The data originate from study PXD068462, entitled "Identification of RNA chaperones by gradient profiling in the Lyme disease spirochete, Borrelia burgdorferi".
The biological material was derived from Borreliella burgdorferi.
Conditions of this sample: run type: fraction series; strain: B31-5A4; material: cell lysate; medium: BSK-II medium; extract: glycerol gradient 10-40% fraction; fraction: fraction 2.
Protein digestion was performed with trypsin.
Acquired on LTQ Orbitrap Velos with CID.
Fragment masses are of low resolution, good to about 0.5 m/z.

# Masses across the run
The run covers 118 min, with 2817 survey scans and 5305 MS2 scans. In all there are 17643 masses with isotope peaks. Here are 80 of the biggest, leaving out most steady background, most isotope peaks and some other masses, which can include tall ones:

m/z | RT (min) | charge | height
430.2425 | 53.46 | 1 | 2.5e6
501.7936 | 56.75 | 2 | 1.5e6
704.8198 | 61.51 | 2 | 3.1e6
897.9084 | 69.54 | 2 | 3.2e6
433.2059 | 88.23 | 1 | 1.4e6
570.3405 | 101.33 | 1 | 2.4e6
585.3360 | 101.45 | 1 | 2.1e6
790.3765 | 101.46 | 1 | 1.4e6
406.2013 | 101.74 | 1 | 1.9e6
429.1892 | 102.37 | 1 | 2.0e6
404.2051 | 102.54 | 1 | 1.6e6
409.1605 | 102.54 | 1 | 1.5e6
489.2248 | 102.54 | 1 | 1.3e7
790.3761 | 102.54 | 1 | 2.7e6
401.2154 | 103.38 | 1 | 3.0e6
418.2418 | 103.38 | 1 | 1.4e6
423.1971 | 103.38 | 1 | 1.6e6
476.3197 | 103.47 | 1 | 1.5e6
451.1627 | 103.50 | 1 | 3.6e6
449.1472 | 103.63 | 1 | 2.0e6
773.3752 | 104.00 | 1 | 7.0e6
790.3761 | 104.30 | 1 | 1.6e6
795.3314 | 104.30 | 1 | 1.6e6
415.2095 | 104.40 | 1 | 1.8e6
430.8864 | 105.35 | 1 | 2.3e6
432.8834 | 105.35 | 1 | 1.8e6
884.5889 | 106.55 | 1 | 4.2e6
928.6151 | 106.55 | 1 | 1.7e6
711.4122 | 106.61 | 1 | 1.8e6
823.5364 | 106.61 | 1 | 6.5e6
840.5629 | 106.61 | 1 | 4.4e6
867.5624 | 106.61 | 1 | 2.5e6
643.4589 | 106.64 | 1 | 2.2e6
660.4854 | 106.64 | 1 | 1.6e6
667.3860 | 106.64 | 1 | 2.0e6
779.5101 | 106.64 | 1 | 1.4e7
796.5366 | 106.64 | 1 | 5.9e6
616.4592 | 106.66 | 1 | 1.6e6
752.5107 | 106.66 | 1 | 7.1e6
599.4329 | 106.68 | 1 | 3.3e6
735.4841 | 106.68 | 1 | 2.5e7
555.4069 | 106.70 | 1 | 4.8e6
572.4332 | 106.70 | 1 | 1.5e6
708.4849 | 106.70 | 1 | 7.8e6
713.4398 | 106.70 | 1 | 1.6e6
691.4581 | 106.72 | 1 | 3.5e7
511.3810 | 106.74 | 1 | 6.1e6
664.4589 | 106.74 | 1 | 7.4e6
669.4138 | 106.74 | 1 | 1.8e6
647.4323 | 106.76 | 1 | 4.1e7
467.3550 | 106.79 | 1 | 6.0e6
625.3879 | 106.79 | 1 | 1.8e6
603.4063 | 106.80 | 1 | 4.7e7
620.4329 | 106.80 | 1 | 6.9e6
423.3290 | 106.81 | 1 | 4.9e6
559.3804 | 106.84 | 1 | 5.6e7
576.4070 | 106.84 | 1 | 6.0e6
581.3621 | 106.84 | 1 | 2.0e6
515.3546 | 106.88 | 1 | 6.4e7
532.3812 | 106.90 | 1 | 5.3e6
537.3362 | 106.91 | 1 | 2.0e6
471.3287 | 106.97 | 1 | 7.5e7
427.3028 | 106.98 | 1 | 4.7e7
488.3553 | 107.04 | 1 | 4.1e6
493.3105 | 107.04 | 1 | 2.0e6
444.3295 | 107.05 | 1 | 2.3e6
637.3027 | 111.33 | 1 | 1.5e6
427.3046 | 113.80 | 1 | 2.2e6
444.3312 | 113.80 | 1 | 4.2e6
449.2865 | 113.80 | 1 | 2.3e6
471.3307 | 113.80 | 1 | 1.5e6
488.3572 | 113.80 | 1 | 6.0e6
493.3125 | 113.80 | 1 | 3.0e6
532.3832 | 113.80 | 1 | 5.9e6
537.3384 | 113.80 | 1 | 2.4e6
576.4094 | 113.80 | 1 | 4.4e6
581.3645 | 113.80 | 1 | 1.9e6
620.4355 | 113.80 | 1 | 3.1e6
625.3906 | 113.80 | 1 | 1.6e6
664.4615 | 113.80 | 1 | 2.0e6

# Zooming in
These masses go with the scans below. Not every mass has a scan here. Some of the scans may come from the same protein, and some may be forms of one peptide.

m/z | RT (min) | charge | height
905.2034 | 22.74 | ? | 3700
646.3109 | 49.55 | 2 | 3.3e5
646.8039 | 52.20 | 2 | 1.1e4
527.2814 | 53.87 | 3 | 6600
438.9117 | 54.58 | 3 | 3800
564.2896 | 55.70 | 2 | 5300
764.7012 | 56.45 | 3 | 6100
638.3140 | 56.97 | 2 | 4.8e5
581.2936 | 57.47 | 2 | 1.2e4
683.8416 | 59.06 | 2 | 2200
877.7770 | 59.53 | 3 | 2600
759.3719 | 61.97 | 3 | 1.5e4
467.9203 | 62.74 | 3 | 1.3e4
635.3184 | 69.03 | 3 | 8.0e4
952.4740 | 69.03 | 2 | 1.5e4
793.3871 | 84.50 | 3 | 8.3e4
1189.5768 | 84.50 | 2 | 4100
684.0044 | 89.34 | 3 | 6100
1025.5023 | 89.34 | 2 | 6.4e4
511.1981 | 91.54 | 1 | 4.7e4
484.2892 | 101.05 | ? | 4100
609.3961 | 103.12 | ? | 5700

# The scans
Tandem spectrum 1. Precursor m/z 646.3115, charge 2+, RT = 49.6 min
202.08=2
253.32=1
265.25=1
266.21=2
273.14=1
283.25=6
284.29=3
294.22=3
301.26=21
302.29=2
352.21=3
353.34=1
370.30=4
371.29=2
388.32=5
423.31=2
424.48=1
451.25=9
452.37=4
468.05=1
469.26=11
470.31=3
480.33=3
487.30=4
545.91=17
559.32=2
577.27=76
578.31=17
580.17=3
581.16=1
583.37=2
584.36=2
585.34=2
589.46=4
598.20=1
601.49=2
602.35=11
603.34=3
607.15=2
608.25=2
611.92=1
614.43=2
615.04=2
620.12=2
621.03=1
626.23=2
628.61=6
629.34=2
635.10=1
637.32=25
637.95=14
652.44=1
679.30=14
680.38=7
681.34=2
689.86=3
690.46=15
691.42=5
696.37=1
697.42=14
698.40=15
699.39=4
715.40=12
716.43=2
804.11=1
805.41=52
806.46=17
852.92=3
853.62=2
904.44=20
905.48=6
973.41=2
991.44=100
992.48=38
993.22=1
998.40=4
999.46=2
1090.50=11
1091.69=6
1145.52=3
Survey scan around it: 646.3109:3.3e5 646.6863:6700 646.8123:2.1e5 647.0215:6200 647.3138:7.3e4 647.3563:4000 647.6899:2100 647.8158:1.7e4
Sequences that fit:
#1 NSVSVDLPGEM(ox)K | 0.99
Fragment assignments:
294.22: y2
480.33: y4
577.27: y5
690.46: y6
805.41: y7
904.44: y8
991.44: y9
1090.50: y10
545.91: y10^2+
589.46: y11^2+
202.08: b2
301.26: b3
388.32: b4
487.30: b5
602.35: b6
715.40: b7
998.40: b10
1145.52: b11
973.41: y9-18
283.25: b3-18
370.30: b4-18
469.26: b5-18
697.42: b7-18
698.40: b7-17
637.32: precursor-18^2+
578.31: y5 isotope
603.34: b6 isotope
691.42: y6 isotope
699.39: b7-17 isotope
716.43: b7 isotope
806.46: y7 isotope
905.48: y8 isotope
992.48: y9 isotope
999.46: b10 isotope
1091.69: y10 isotope

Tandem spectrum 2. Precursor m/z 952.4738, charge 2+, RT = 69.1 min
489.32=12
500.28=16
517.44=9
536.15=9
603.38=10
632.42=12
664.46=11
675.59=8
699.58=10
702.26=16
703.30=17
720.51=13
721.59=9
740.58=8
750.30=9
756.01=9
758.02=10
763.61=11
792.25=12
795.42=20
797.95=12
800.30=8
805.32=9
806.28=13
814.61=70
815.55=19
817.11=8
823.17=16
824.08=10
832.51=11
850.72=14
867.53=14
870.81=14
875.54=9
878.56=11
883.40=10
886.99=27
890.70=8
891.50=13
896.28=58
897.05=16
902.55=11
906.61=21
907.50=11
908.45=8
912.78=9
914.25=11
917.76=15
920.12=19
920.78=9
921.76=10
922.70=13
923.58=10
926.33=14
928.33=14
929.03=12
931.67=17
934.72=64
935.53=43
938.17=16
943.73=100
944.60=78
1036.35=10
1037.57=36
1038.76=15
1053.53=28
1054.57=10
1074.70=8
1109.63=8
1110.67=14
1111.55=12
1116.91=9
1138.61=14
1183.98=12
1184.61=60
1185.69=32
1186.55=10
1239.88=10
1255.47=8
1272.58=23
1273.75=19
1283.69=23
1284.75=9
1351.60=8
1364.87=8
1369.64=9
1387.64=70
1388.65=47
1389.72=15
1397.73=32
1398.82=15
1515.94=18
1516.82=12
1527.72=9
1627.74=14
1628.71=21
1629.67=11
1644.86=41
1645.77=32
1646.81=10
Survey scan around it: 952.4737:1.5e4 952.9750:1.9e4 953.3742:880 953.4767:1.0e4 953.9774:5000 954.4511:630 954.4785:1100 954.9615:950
Sequences that fit:
#1 YLTENVFNKYDQEKL | 0.99
Fragment assignments:
517.44: y4
632.42: y5
795.42: y6
1037.57: y8
1184.61: y9
1283.69: y10
1397.73: y11
699.58: y11^2+
814.61: y13^2+
720.51: b6
867.53: b7
1109.63: b9
1272.58: b10
1387.64: b11
1644.86: b13
500.28: y4-17
489.32: b4-18
603.38: b5-18
703.30: b6-17
1369.64: b11-18
1627.74: y13 or b13-17
943.73: precursor-18^2+
1038.76: y8 isotope
1185.69: y9 isotope
1273.75: b10 isotope
1284.75: y10 isotope
1388.65: b11 isotope
1398.82: y11 isotope
1645.77: b13 isotope

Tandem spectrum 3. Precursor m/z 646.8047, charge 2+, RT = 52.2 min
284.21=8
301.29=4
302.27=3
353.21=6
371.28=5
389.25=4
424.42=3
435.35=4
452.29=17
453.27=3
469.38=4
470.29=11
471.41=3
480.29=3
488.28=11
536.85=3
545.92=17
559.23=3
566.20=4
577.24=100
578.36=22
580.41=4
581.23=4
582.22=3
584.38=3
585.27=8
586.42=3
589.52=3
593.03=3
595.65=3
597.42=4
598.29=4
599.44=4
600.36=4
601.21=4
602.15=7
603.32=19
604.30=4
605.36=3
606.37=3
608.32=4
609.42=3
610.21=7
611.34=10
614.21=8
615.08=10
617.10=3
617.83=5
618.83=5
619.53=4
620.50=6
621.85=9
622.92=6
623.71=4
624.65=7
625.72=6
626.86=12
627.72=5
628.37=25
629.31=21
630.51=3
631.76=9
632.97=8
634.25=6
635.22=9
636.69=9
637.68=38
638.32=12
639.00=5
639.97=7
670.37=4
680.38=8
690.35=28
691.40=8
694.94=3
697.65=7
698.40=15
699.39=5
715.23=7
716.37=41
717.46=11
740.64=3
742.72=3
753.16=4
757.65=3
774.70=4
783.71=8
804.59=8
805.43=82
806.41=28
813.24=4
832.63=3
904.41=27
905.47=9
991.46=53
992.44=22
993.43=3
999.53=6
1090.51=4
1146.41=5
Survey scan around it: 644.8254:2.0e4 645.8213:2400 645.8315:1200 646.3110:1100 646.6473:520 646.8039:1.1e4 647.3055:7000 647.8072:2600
Compared with scan 1, this peptide measures about 0.99 Da heavier. Recurring here: scan 1's y4, y5, y6, y7, y8, y9, y10 and y10^2+.
Sequences that fit:
#1 N(deam)SVSVDLPGEM(ox)K | 0.98
Fragment assignments:
480.29: y4
577.24: y5
690.35: y6
805.43: y7
904.41: y8
991.46: y9
1090.51: y10
545.92: y10^2+
389.25: b4
488.28: b5
603.32: b6
716.37: b7
999.53: b10
559.23: y5-18
284.21: b3-18
470.29: b5-18
585.27: b6-18
698.40: b7-18
637.68: precursor-18^2+
471.41: b5-18 isotope
578.36: y5 isotope
586.42: b6-18 isotope
604.30: b6 isotope
691.40: y6 isotope
717.46: b7 isotope
806.41: y7 isotope
905.47: y8 isotope
992.44: y9 isotope

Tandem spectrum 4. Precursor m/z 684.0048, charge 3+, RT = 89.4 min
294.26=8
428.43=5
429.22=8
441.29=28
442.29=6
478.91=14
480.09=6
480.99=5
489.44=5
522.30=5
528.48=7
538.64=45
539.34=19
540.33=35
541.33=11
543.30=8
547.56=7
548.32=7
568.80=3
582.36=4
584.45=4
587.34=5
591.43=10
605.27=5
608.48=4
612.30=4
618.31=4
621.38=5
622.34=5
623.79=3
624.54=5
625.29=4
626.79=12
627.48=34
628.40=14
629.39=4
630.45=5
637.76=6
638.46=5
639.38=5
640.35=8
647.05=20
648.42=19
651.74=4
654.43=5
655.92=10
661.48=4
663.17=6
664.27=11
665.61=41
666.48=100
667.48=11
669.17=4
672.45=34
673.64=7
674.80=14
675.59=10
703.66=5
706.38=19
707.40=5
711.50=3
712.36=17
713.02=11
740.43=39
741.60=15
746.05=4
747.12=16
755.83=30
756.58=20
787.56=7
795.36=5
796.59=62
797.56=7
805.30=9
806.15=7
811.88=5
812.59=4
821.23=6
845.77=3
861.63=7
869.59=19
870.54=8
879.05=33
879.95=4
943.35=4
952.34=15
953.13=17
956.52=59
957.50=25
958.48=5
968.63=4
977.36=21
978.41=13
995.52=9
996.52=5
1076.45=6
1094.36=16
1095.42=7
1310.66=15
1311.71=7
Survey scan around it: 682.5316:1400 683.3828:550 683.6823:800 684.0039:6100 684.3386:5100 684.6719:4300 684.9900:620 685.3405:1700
Sequences that fit:
#1 ISQVDYDSSVSELSVFFK | 0.99
Fragment assignments:
294.26: y2
441.29: y3
540.33: y4
627.48: y5
740.43: y6
869.59: y7
956.52: y8
478.91: y8^2+
528.48: y9^2+
811.88: y14^2+
861.63: y15^2+
543.30: b5
706.38: b6
995.52: b9
591.43: b11^2+
1310.66: b12
655.92: b12^2+
712.36: b13^2+
755.83: b14^2+
805.30: b15^2+
879.05: b16^2+
952.34: b17^2+
522.30: y4-18
538.64: b10-18^2+
647.05: b12-18^2+
796.59: b15-18^2+
442.29: y3 isotope
541.33: y4 isotope
628.40: y5 isotope
707.40: b6 isotope
741.60: y6 isotope
870.54: y7 isotope
957.50: y8 isotope
996.52: b9 isotope
1311.71: b12 isotope

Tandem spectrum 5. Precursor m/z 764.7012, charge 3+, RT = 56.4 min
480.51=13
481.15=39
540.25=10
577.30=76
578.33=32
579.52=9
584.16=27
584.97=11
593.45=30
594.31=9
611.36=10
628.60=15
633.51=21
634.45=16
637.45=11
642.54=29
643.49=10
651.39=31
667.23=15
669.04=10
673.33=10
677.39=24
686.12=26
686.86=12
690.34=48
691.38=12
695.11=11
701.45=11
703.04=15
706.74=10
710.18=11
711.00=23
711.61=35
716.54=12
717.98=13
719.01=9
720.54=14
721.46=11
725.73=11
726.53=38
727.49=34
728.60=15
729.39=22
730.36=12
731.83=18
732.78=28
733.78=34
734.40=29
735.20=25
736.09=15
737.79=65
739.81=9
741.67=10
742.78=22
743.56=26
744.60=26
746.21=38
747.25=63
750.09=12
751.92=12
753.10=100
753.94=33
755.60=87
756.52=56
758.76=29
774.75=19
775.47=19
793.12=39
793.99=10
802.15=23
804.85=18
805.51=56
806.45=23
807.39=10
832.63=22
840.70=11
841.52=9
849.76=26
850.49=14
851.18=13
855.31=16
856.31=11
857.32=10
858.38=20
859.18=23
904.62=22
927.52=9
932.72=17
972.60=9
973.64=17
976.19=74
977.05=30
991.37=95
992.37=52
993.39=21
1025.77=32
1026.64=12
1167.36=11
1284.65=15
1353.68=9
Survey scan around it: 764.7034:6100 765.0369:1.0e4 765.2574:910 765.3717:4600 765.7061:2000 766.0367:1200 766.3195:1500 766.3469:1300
Against scan 1, this peptide measures about 1000.47 Da heavier. The peaks in common include scan 1's y5, y6, y7, y8 and y9.
Sequences that fit:
#1 QNVSSLDEKNSVSVDLPGEM(ox)K | 0.85
#2 other | 0.15
Fragment assignments:
577.30: y5
690.34: y6
805.51: y7
904.62: y8
991.37: y9
832.63: y15^2+
932.72: y17^2+
976.19: y18^2+
1025.77: y19^2+
695.11: b13^2+
802.15: b15^2+
858.38: b16^2+
611.36: b6-18
651.39: b12^2+ or y18^3+
578.33: y5 isotope
691.38: y6 isotope
806.45: y7 isotope
992.37: y9 isotope

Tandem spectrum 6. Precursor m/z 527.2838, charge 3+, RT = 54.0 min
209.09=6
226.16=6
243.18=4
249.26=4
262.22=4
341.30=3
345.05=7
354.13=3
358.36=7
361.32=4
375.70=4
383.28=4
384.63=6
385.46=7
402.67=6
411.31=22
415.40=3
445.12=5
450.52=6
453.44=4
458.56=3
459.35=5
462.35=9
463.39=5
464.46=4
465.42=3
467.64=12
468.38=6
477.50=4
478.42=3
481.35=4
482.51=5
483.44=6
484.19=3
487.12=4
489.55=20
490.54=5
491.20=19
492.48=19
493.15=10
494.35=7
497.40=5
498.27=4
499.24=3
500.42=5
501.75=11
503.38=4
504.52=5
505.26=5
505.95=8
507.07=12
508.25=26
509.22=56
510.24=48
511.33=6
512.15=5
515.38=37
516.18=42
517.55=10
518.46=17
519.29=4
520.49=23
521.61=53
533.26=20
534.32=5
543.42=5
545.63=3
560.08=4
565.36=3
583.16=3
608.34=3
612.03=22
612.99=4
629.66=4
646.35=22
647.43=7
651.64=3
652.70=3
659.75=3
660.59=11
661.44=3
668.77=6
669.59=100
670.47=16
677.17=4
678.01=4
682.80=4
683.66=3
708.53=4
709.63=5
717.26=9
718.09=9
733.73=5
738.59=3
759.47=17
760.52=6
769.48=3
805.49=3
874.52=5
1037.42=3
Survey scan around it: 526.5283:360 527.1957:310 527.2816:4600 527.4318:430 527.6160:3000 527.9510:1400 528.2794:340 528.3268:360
Sequences that fit:
#1 NKDGKYDLIATVDK | 0.99
Fragment assignments:
262.22: y2
361.32: y3
462.35: y4
533.26: y5
646.35: y6
759.47: y7
874.52: y8
612.03: y11^2+
669.59: y12^2+
489.55: y13^3+
243.18: b2
543.42: b5
411.31: b7^2+
467.64: b8^2+
717.26: b13^2+
516.18: y5-17 or b9-17^2+
521.61: precursor-18^3+
534.32: y5 isotope
647.43: y6 isotope
760.52: y7 isotope

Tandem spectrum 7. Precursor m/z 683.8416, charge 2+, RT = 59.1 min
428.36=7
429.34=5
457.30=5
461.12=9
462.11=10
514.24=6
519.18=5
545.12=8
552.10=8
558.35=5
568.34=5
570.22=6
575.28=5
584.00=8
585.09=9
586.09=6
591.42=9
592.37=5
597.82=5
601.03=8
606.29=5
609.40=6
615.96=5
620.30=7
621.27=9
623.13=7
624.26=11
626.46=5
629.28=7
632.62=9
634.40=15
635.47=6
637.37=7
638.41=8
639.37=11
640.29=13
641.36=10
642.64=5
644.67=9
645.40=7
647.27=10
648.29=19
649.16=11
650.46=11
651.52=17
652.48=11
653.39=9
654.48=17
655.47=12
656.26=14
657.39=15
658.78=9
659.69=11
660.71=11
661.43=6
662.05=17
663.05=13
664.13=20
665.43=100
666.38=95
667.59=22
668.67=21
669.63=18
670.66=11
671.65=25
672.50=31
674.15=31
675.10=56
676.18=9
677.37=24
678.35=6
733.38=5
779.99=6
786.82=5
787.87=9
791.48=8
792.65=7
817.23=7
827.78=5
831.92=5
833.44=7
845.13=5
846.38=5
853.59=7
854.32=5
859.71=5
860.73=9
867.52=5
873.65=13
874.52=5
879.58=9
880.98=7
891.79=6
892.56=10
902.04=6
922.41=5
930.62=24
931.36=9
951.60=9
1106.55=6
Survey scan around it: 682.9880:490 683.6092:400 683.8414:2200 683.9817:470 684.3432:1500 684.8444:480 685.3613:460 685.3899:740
Sequences that fit:
#1 METLTISN(deam)ELSK | 0.70
#2 other | 0.30
Fragment assignments:
591.42: y5
791.48: y7
892.56: y8
1106.55: y10
457.30: b4-18
558.35: b5-18
675.10: precursor-18^2+

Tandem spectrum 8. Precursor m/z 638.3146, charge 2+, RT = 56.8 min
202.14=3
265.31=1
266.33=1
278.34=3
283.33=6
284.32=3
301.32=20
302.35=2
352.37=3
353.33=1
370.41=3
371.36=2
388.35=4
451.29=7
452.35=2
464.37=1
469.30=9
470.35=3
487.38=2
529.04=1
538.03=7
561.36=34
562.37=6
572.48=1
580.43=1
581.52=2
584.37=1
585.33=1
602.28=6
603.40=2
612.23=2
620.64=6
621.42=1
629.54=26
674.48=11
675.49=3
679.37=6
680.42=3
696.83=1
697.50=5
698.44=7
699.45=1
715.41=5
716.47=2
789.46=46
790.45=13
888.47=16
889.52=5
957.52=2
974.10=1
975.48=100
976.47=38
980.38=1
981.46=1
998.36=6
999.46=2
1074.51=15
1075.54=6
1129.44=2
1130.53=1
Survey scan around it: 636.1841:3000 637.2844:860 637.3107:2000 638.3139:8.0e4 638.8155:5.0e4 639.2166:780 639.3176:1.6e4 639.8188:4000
Compared with scan 1, this peptide measures about 15.99 Da lighter. Shared peaks include scan 1's b2, b3, b4, b5, b6 and b7. Moved by the same mass: scan 1's y2 to 278.34, y5 to 561.36, y6 to 674.48, y7 to 789.46, y8 to 888.47.
Sequences that fit:
#1 NSVSVDLPGEMK | 0.99
Fragment assignments:
278.34: y2
561.36: y5
674.48: y6
789.46: y7
888.47: y8
975.48: y9
1074.51: y10
538.03: y10^2+
202.14: b2
301.32: b3
388.35: b4
487.38: b5
602.28: b6
715.41: b7
283.33: b3-18
469.30: b5-18
697.50: b7-18
698.44: b7-17
629.54: precursor-18^2+
562.37: y5 isotope
603.40: b6 isotope
675.49: y6 isotope
699.45: b7-17 isotope
716.47: b7 isotope
790.45: y7 isotope
889.52: y8 isotope
976.47: y9 isotope
1075.54: y10 isotope

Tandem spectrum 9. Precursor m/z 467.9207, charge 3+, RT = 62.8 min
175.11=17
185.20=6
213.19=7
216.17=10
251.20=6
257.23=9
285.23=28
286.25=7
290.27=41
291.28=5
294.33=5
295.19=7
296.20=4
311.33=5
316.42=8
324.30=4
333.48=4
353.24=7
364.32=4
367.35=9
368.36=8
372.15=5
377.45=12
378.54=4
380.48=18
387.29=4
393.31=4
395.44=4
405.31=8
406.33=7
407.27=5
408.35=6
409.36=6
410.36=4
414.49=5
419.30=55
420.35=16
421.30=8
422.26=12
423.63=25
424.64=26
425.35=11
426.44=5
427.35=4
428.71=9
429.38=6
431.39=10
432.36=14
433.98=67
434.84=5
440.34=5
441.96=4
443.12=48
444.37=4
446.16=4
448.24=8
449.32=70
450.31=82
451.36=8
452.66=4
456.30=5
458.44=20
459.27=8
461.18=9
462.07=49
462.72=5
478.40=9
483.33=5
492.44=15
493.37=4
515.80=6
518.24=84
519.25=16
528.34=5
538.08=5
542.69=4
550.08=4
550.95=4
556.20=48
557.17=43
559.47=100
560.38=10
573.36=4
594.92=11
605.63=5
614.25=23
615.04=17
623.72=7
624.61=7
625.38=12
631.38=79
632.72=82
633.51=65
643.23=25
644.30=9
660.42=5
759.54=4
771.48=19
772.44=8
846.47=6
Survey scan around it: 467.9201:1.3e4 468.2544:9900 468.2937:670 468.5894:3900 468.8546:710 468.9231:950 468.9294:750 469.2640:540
Sequences that fit:
#1 HFSAISKLVEDR | 0.99
Fragment assignments:
175.11: y1
290.27: y2
419.30: y3
518.24: y4
631.38: y5
316.42: y5^2+
759.54: y6
380.48: y6^2+
846.47: y7
423.63: y7^2+
559.47: y10^2+
632.72: y11^2+
285.23: b2
372.15: b3
556.20: b5
643.23: b6
771.48: b7
492.44: b9^2+
377.45: b7-18^2+
433.98: b8-18^2+
257.23: a2
443.12: b4 or b8^2+
614.25: b11^2+ or y5-17
462.07: precursor-18^3+
420.35: y3 isotope
519.25: y4 isotope
644.30: b6 isotope
772.44: b7 isotope

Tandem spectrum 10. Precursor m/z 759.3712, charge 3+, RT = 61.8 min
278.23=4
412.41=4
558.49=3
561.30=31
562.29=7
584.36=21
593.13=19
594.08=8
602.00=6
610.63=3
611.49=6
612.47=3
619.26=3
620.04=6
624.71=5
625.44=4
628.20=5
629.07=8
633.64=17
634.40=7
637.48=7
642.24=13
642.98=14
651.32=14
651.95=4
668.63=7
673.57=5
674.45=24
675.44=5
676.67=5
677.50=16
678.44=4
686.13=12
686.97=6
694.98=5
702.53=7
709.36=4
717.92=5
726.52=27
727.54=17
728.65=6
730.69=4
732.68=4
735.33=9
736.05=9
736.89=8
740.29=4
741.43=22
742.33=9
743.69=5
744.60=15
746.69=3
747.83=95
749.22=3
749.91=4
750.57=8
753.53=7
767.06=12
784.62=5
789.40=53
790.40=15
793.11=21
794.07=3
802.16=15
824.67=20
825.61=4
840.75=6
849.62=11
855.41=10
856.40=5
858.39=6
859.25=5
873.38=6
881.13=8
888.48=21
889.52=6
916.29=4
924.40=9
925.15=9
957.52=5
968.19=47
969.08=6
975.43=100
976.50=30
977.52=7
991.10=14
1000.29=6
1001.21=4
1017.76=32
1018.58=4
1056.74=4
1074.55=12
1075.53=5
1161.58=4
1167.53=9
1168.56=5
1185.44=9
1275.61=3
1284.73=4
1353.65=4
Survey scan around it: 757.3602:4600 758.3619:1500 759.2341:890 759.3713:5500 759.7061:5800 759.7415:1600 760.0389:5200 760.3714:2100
Compared with scan 5, the neutral mass is about 15.99 Da lighter. Shared peaks include that scan's b13^2+ and b15^2+. Shifted by that mass: that scan's y5 to 561.30, y6 to 674.45, y7 to 789.40, y8 to 888.48, y9 to 975.43.
Sequences that fit:
#1 QNVSSLDEKNSVSVDLPGEMK | 0.99
Fragment assignments:
278.23: y2
561.30: y5
674.45: y6
789.40: y7
888.48: y8
975.43: y9
1161.58: y11
1275.61: y12
702.53: y13^2+
767.06: y14^2+
824.67: y15^2+
881.13: y16^2+
924.40: y17^2+
968.19: y18^2+
1017.76: y19^2+
873.38: b8
558.49: b10^2+
602.00: b11^2+
651.32: b12^2+
694.98: b13^2+
744.60: b14^2+
802.16: b15^2+
957.52: y9-18
855.41: b8-18
793.11: b15-18^2+
849.62: b16-18^2+
991.10: b19-18^2+
1074.55: y10 or y20^2+
562.29: y5 isotope
675.44: y6 isotope
790.40: y7 isotope
889.52: y8 isotope
976.50: y9 isotope

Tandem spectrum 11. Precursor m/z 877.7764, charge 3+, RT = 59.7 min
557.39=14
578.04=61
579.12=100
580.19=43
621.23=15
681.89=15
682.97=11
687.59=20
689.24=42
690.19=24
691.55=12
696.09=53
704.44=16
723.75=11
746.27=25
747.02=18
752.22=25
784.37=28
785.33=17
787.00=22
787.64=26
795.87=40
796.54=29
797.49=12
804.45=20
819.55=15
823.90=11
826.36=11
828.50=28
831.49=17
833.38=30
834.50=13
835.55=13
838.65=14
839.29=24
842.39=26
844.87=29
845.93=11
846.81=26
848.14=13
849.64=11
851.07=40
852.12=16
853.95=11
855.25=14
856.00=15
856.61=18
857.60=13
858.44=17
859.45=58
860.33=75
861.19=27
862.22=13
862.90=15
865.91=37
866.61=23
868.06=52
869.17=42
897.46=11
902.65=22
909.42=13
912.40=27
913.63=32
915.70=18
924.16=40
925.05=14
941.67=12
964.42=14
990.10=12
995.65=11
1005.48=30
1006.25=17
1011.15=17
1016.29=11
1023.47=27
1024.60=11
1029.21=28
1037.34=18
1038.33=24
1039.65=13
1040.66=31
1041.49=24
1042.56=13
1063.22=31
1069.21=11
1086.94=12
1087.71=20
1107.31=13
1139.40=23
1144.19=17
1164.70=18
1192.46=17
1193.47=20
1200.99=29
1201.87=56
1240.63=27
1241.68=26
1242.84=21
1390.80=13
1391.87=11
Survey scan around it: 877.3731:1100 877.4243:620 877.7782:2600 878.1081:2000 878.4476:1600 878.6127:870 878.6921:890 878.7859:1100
Sequences that fit:
#1 TKDLVFTKENTITVQ(deam)QYNSN(deam)GTK | 0.50
#2 TKDLVFTKEN(deam)TITVQQYNSN(deam)GTK | 0.20
#3 TKDLVFTKENTITVQ(deam)QYN(deam)SNGTK | 0.10
#4 TKDLVFTKENTITVQQ(deam)YNSN(deam)GTK | 0.05
#5 other | 0.15
Fragment assignments (first sequence):
784.37: y7
912.40: y8
964.42: y17^2+
1038.33: y18^2+
1087.71: y19^2+
1144.19: y20^2+
1201.87: y21^2+
557.39: b5
704.44: b6
1390.80: b12
696.09: b12^2+
795.87: b14^2+
860.33: b15^2+
1063.22: b18^2+
621.23: y6 or y11^2+
1391.87: b12 isotope

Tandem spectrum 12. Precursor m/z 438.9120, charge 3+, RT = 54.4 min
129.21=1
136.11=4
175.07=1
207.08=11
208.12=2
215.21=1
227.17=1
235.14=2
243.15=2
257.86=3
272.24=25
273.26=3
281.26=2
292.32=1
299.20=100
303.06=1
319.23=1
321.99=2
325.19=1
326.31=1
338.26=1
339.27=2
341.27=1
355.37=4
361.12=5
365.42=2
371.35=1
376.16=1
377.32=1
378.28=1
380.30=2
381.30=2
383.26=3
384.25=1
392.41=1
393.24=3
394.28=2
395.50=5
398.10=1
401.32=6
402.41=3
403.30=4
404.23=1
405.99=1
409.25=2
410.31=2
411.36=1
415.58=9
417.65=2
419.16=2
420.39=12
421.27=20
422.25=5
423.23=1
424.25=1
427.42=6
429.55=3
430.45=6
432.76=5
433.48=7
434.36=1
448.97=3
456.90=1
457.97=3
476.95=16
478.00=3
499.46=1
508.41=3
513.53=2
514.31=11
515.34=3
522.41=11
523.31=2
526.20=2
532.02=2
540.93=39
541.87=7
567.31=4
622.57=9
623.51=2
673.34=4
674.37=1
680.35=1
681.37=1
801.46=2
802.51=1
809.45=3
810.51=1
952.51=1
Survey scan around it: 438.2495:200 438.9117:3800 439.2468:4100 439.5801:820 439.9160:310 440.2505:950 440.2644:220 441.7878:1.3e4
Sequences that fit:
#1 AYKYFKIEPR | 0.99
Fragment assignments:
272.24: y2
514.31: y4
395.50: y6^2+
476.95: y7^2+
540.93: y8^2+
622.57: y9^2+
415.58: y9^3+
235.14: b2
673.34: b5
801.46: b6
457.97: b7^2+
522.41: b8^2+
383.26: y3-18
207.08: a2
136.11: immonium Y
515.34: y4 isotope
674.37: b5 isotope
802.51: b6 isotope

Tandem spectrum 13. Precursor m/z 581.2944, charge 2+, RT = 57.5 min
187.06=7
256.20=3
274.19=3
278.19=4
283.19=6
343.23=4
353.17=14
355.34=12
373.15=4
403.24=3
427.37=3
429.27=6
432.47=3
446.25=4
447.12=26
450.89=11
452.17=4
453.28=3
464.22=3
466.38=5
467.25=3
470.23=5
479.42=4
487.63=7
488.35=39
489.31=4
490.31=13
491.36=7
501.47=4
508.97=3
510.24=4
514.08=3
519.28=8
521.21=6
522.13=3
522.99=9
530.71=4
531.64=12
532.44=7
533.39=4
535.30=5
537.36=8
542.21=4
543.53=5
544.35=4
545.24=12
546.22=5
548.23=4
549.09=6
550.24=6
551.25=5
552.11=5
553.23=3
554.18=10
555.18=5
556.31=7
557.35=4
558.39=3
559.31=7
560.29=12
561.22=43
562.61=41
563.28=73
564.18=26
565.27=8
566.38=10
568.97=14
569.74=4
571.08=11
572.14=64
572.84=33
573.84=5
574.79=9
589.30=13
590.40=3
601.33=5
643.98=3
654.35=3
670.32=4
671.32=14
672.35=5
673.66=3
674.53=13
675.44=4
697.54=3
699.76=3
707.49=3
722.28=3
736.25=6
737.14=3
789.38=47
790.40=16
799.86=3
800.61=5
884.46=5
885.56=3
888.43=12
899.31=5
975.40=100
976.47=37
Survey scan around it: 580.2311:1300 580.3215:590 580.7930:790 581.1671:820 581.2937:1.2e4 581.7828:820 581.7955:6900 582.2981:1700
Against scan 8, the neutral mass is about 114.04 Da lighter. Shared peaks include that scan's y2, y5, y6, y7, y8 and y9. Shifted by that mass: that scan's b3 to 187.06 (b2 here), b4 to 274.19 (b3 here), b5 to 373.15 (b4 here), b7 to 601.33 (b6 here).
Sequences that fit:
#1 SVSVDLPGEMK | 0.99
Fragment assignments:
278.19: y2
464.22: y4
561.22: y5
674.53: y6
789.38: y7
888.43: y8
975.40: y9
187.06: b2
274.19: b3
373.15: b4
601.33: b6
884.46: b9
446.25: y4-18
447.12: y4-17
256.20: b3-18
355.34: b4-18
470.23: b5-18
488.35: b5 or y9^2+
572.14: precursor-18^2+
675.44: y6 isotope
790.40: y7 isotope
885.56: b9 isotope
976.47: y9 isotope

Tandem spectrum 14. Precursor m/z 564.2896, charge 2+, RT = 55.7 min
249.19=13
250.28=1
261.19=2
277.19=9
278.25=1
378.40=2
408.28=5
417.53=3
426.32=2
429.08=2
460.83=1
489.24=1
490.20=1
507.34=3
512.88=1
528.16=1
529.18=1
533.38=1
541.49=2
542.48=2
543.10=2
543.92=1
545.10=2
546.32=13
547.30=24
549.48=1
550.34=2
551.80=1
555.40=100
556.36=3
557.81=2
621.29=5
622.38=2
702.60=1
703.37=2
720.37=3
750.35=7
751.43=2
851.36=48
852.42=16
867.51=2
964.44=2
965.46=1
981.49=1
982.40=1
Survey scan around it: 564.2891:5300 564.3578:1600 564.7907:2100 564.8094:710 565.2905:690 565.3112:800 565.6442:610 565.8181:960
Relative to scan 2, this peptide measures about 776.37 Da lighter. Recurring here: that scan's b6. Shifted by that mass, divided by the ion's charge: scan 2's y9 to 408.28 (y3 here), y13^2+ to 426.32 (y7^2+ here).
Sequences that fit:
#1 YLTENVFNK | 0.99
Fragment assignments:
408.28: y3
750.35: y6
851.36: y7
426.32: y7^2+
277.19: b2
378.40: b3
720.37: b6
249.19: a2
555.40: precursor-18^2+
751.43: y6 isotope
852.42: y7 isotope

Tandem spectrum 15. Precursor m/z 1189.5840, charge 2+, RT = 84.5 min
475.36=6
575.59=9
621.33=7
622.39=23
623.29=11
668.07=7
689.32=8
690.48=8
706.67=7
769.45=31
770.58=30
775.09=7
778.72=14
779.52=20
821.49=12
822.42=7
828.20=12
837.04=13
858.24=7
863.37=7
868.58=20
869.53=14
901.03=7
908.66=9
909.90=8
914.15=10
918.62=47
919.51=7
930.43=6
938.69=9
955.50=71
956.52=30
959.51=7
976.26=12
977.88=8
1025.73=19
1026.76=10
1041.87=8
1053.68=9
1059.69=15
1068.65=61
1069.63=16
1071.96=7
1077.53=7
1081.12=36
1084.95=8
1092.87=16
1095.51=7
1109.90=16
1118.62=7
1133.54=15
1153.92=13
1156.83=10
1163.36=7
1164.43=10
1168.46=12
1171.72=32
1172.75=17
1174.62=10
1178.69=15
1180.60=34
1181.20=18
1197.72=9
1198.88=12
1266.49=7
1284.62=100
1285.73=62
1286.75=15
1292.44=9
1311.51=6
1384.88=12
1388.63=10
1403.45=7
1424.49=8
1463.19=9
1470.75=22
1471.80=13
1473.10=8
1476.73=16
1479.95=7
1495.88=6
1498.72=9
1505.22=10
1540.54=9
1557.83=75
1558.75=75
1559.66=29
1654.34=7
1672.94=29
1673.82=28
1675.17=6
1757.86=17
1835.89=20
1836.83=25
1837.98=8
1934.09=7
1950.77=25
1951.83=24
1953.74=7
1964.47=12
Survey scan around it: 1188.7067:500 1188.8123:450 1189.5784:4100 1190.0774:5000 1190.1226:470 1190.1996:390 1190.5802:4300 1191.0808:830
Compared with scan 4, this peptide measures about 328.16 Da heavier. Moved by the same mass: that scan's y2 to 622.39 (y5 here), y3 to 769.45 (y6 here), y4 to 868.58 (y7 here), y5 to 955.50 (y8 here), y6 to 1068.65 (y9 here).
Sequences that fit:
#1 ISQVDYDSSVSELSVFFKDGR | 0.99
Fragment assignments:
475.36: y4
622.39: y5
769.45: y6
868.58: y7
955.50: y8
1068.65: y9
1197.72: y10
1284.62: y11
1470.75: y13
1557.83: y14
779.52: y14^2+
1672.94: y15
837.04: y15^2+
1835.89: y16
918.62: y16^2+
976.26: y17^2+
1025.73: y18^2+
821.49: b7
689.32: b6-17
1077.53: b10-17
1180.60: precursor-18^2+
623.29: y5 isotope
822.42: b7 isotope
869.53: y7 isotope
956.52: y8 isotope
1069.63: y9 isotope
1285.73: y11 isotope
1471.80: y13 isotope
1558.75: y14 isotope
1673.82: y15 isotope
1836.83: y16 isotope

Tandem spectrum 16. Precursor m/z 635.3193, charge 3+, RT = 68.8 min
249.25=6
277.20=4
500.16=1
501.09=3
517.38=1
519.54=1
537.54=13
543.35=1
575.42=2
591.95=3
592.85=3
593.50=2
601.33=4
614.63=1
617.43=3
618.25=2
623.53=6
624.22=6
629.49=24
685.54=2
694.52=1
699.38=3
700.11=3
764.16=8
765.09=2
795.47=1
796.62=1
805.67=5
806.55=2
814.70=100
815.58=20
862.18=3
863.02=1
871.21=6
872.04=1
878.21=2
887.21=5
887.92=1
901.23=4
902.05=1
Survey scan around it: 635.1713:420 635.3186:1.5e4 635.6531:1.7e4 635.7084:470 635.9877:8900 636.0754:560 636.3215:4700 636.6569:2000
Sequences that fit:
#1 YLTENVFNKYDQEKL | 0.99
Fragment assignments:
699.38: y11^2+
764.16: y12^2+
814.70: y13^2+
871.21: y14^2+
277.20: b2
887.21: b14^2+
537.54: y13-18^3+
249.25: a2
629.49: precursor-18^3+

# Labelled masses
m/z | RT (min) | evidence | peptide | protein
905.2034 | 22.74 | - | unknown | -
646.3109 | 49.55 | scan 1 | NSVSVDLPGEM(ox)K | ospA
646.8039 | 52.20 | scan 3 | N(deam)SVSVDLPGEM(ox)K | ospA
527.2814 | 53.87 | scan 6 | NKDGKYDLIATVDK | ospA
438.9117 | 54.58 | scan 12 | AYKYFKIEPR | KTSC domain-containing protein (A0A0H3C1V9)
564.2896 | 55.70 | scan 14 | YLTENVFNK | KTSC domain-containing protein (A0A0H3C1V9)
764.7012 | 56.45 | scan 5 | QNVSSLDEKNSVSVDLPGEM(ox)K | ospA
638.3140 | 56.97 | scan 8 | NSVSVDLPGEMK | ospA
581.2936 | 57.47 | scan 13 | SVSVDLPGEMK | ospA
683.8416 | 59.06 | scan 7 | METLTISN(deam)ELSK (uncertain) | KTSC domain-containing protein (A0A0H3C1V9), if the peptide is right
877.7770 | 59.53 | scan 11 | TKDLVFTKENTITVQ(deam)QYNSN(deam)GTK (site uncertain) | a variant or close relative of ospA
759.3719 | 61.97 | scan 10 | QNVSSLDEKNSVSVDLPGEMK | ospA
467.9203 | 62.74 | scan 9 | HFSAISKLVEDR | KTSC domain-containing protein (A0A0H3C1V9)
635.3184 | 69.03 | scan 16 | YLTENVFNKYDQEKL | KTSC domain-containing protein (A0A0H3C1V9)
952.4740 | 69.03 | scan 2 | YLTENVFNKYDQEKL | KTSC domain-containing protein (A0A0H3C1V9)
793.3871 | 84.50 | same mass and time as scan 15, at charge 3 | ISQVDYDSSVSELSVFFKDGR | KTSC domain-containing protein (A0A0H3C1V9)
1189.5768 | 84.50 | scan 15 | ISQVDYDSSVSELSVFFKDGR | KTSC domain-containing protein (A0A0H3C1V9)
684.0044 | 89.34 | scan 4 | ISQVDYDSSVSELSVFFK | KTSC domain-containing protein (A0A0H3C1V9)
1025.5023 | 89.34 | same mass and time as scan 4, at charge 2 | ISQVDYDSSVSELSVFFK | KTSC domain-containing protein (A0A0H3C1V9)
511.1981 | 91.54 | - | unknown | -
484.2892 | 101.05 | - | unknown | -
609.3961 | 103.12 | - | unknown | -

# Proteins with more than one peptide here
- Scans 1, 3, 5, 6, 8, 10, 11 and 13: 5 peptides of Outer surface protein A (ospA, P0CL66) or of its close relatives.
- Scans 2, 4, 9, 12, 14, 15 and 16: 6 peptides of KTSC domain-containing protein (BbuZS7_0551, A0A0H3C1V9). These scans cover residues 13-55 and 61-75 of its 75 residues. Scan 7 may belong here too.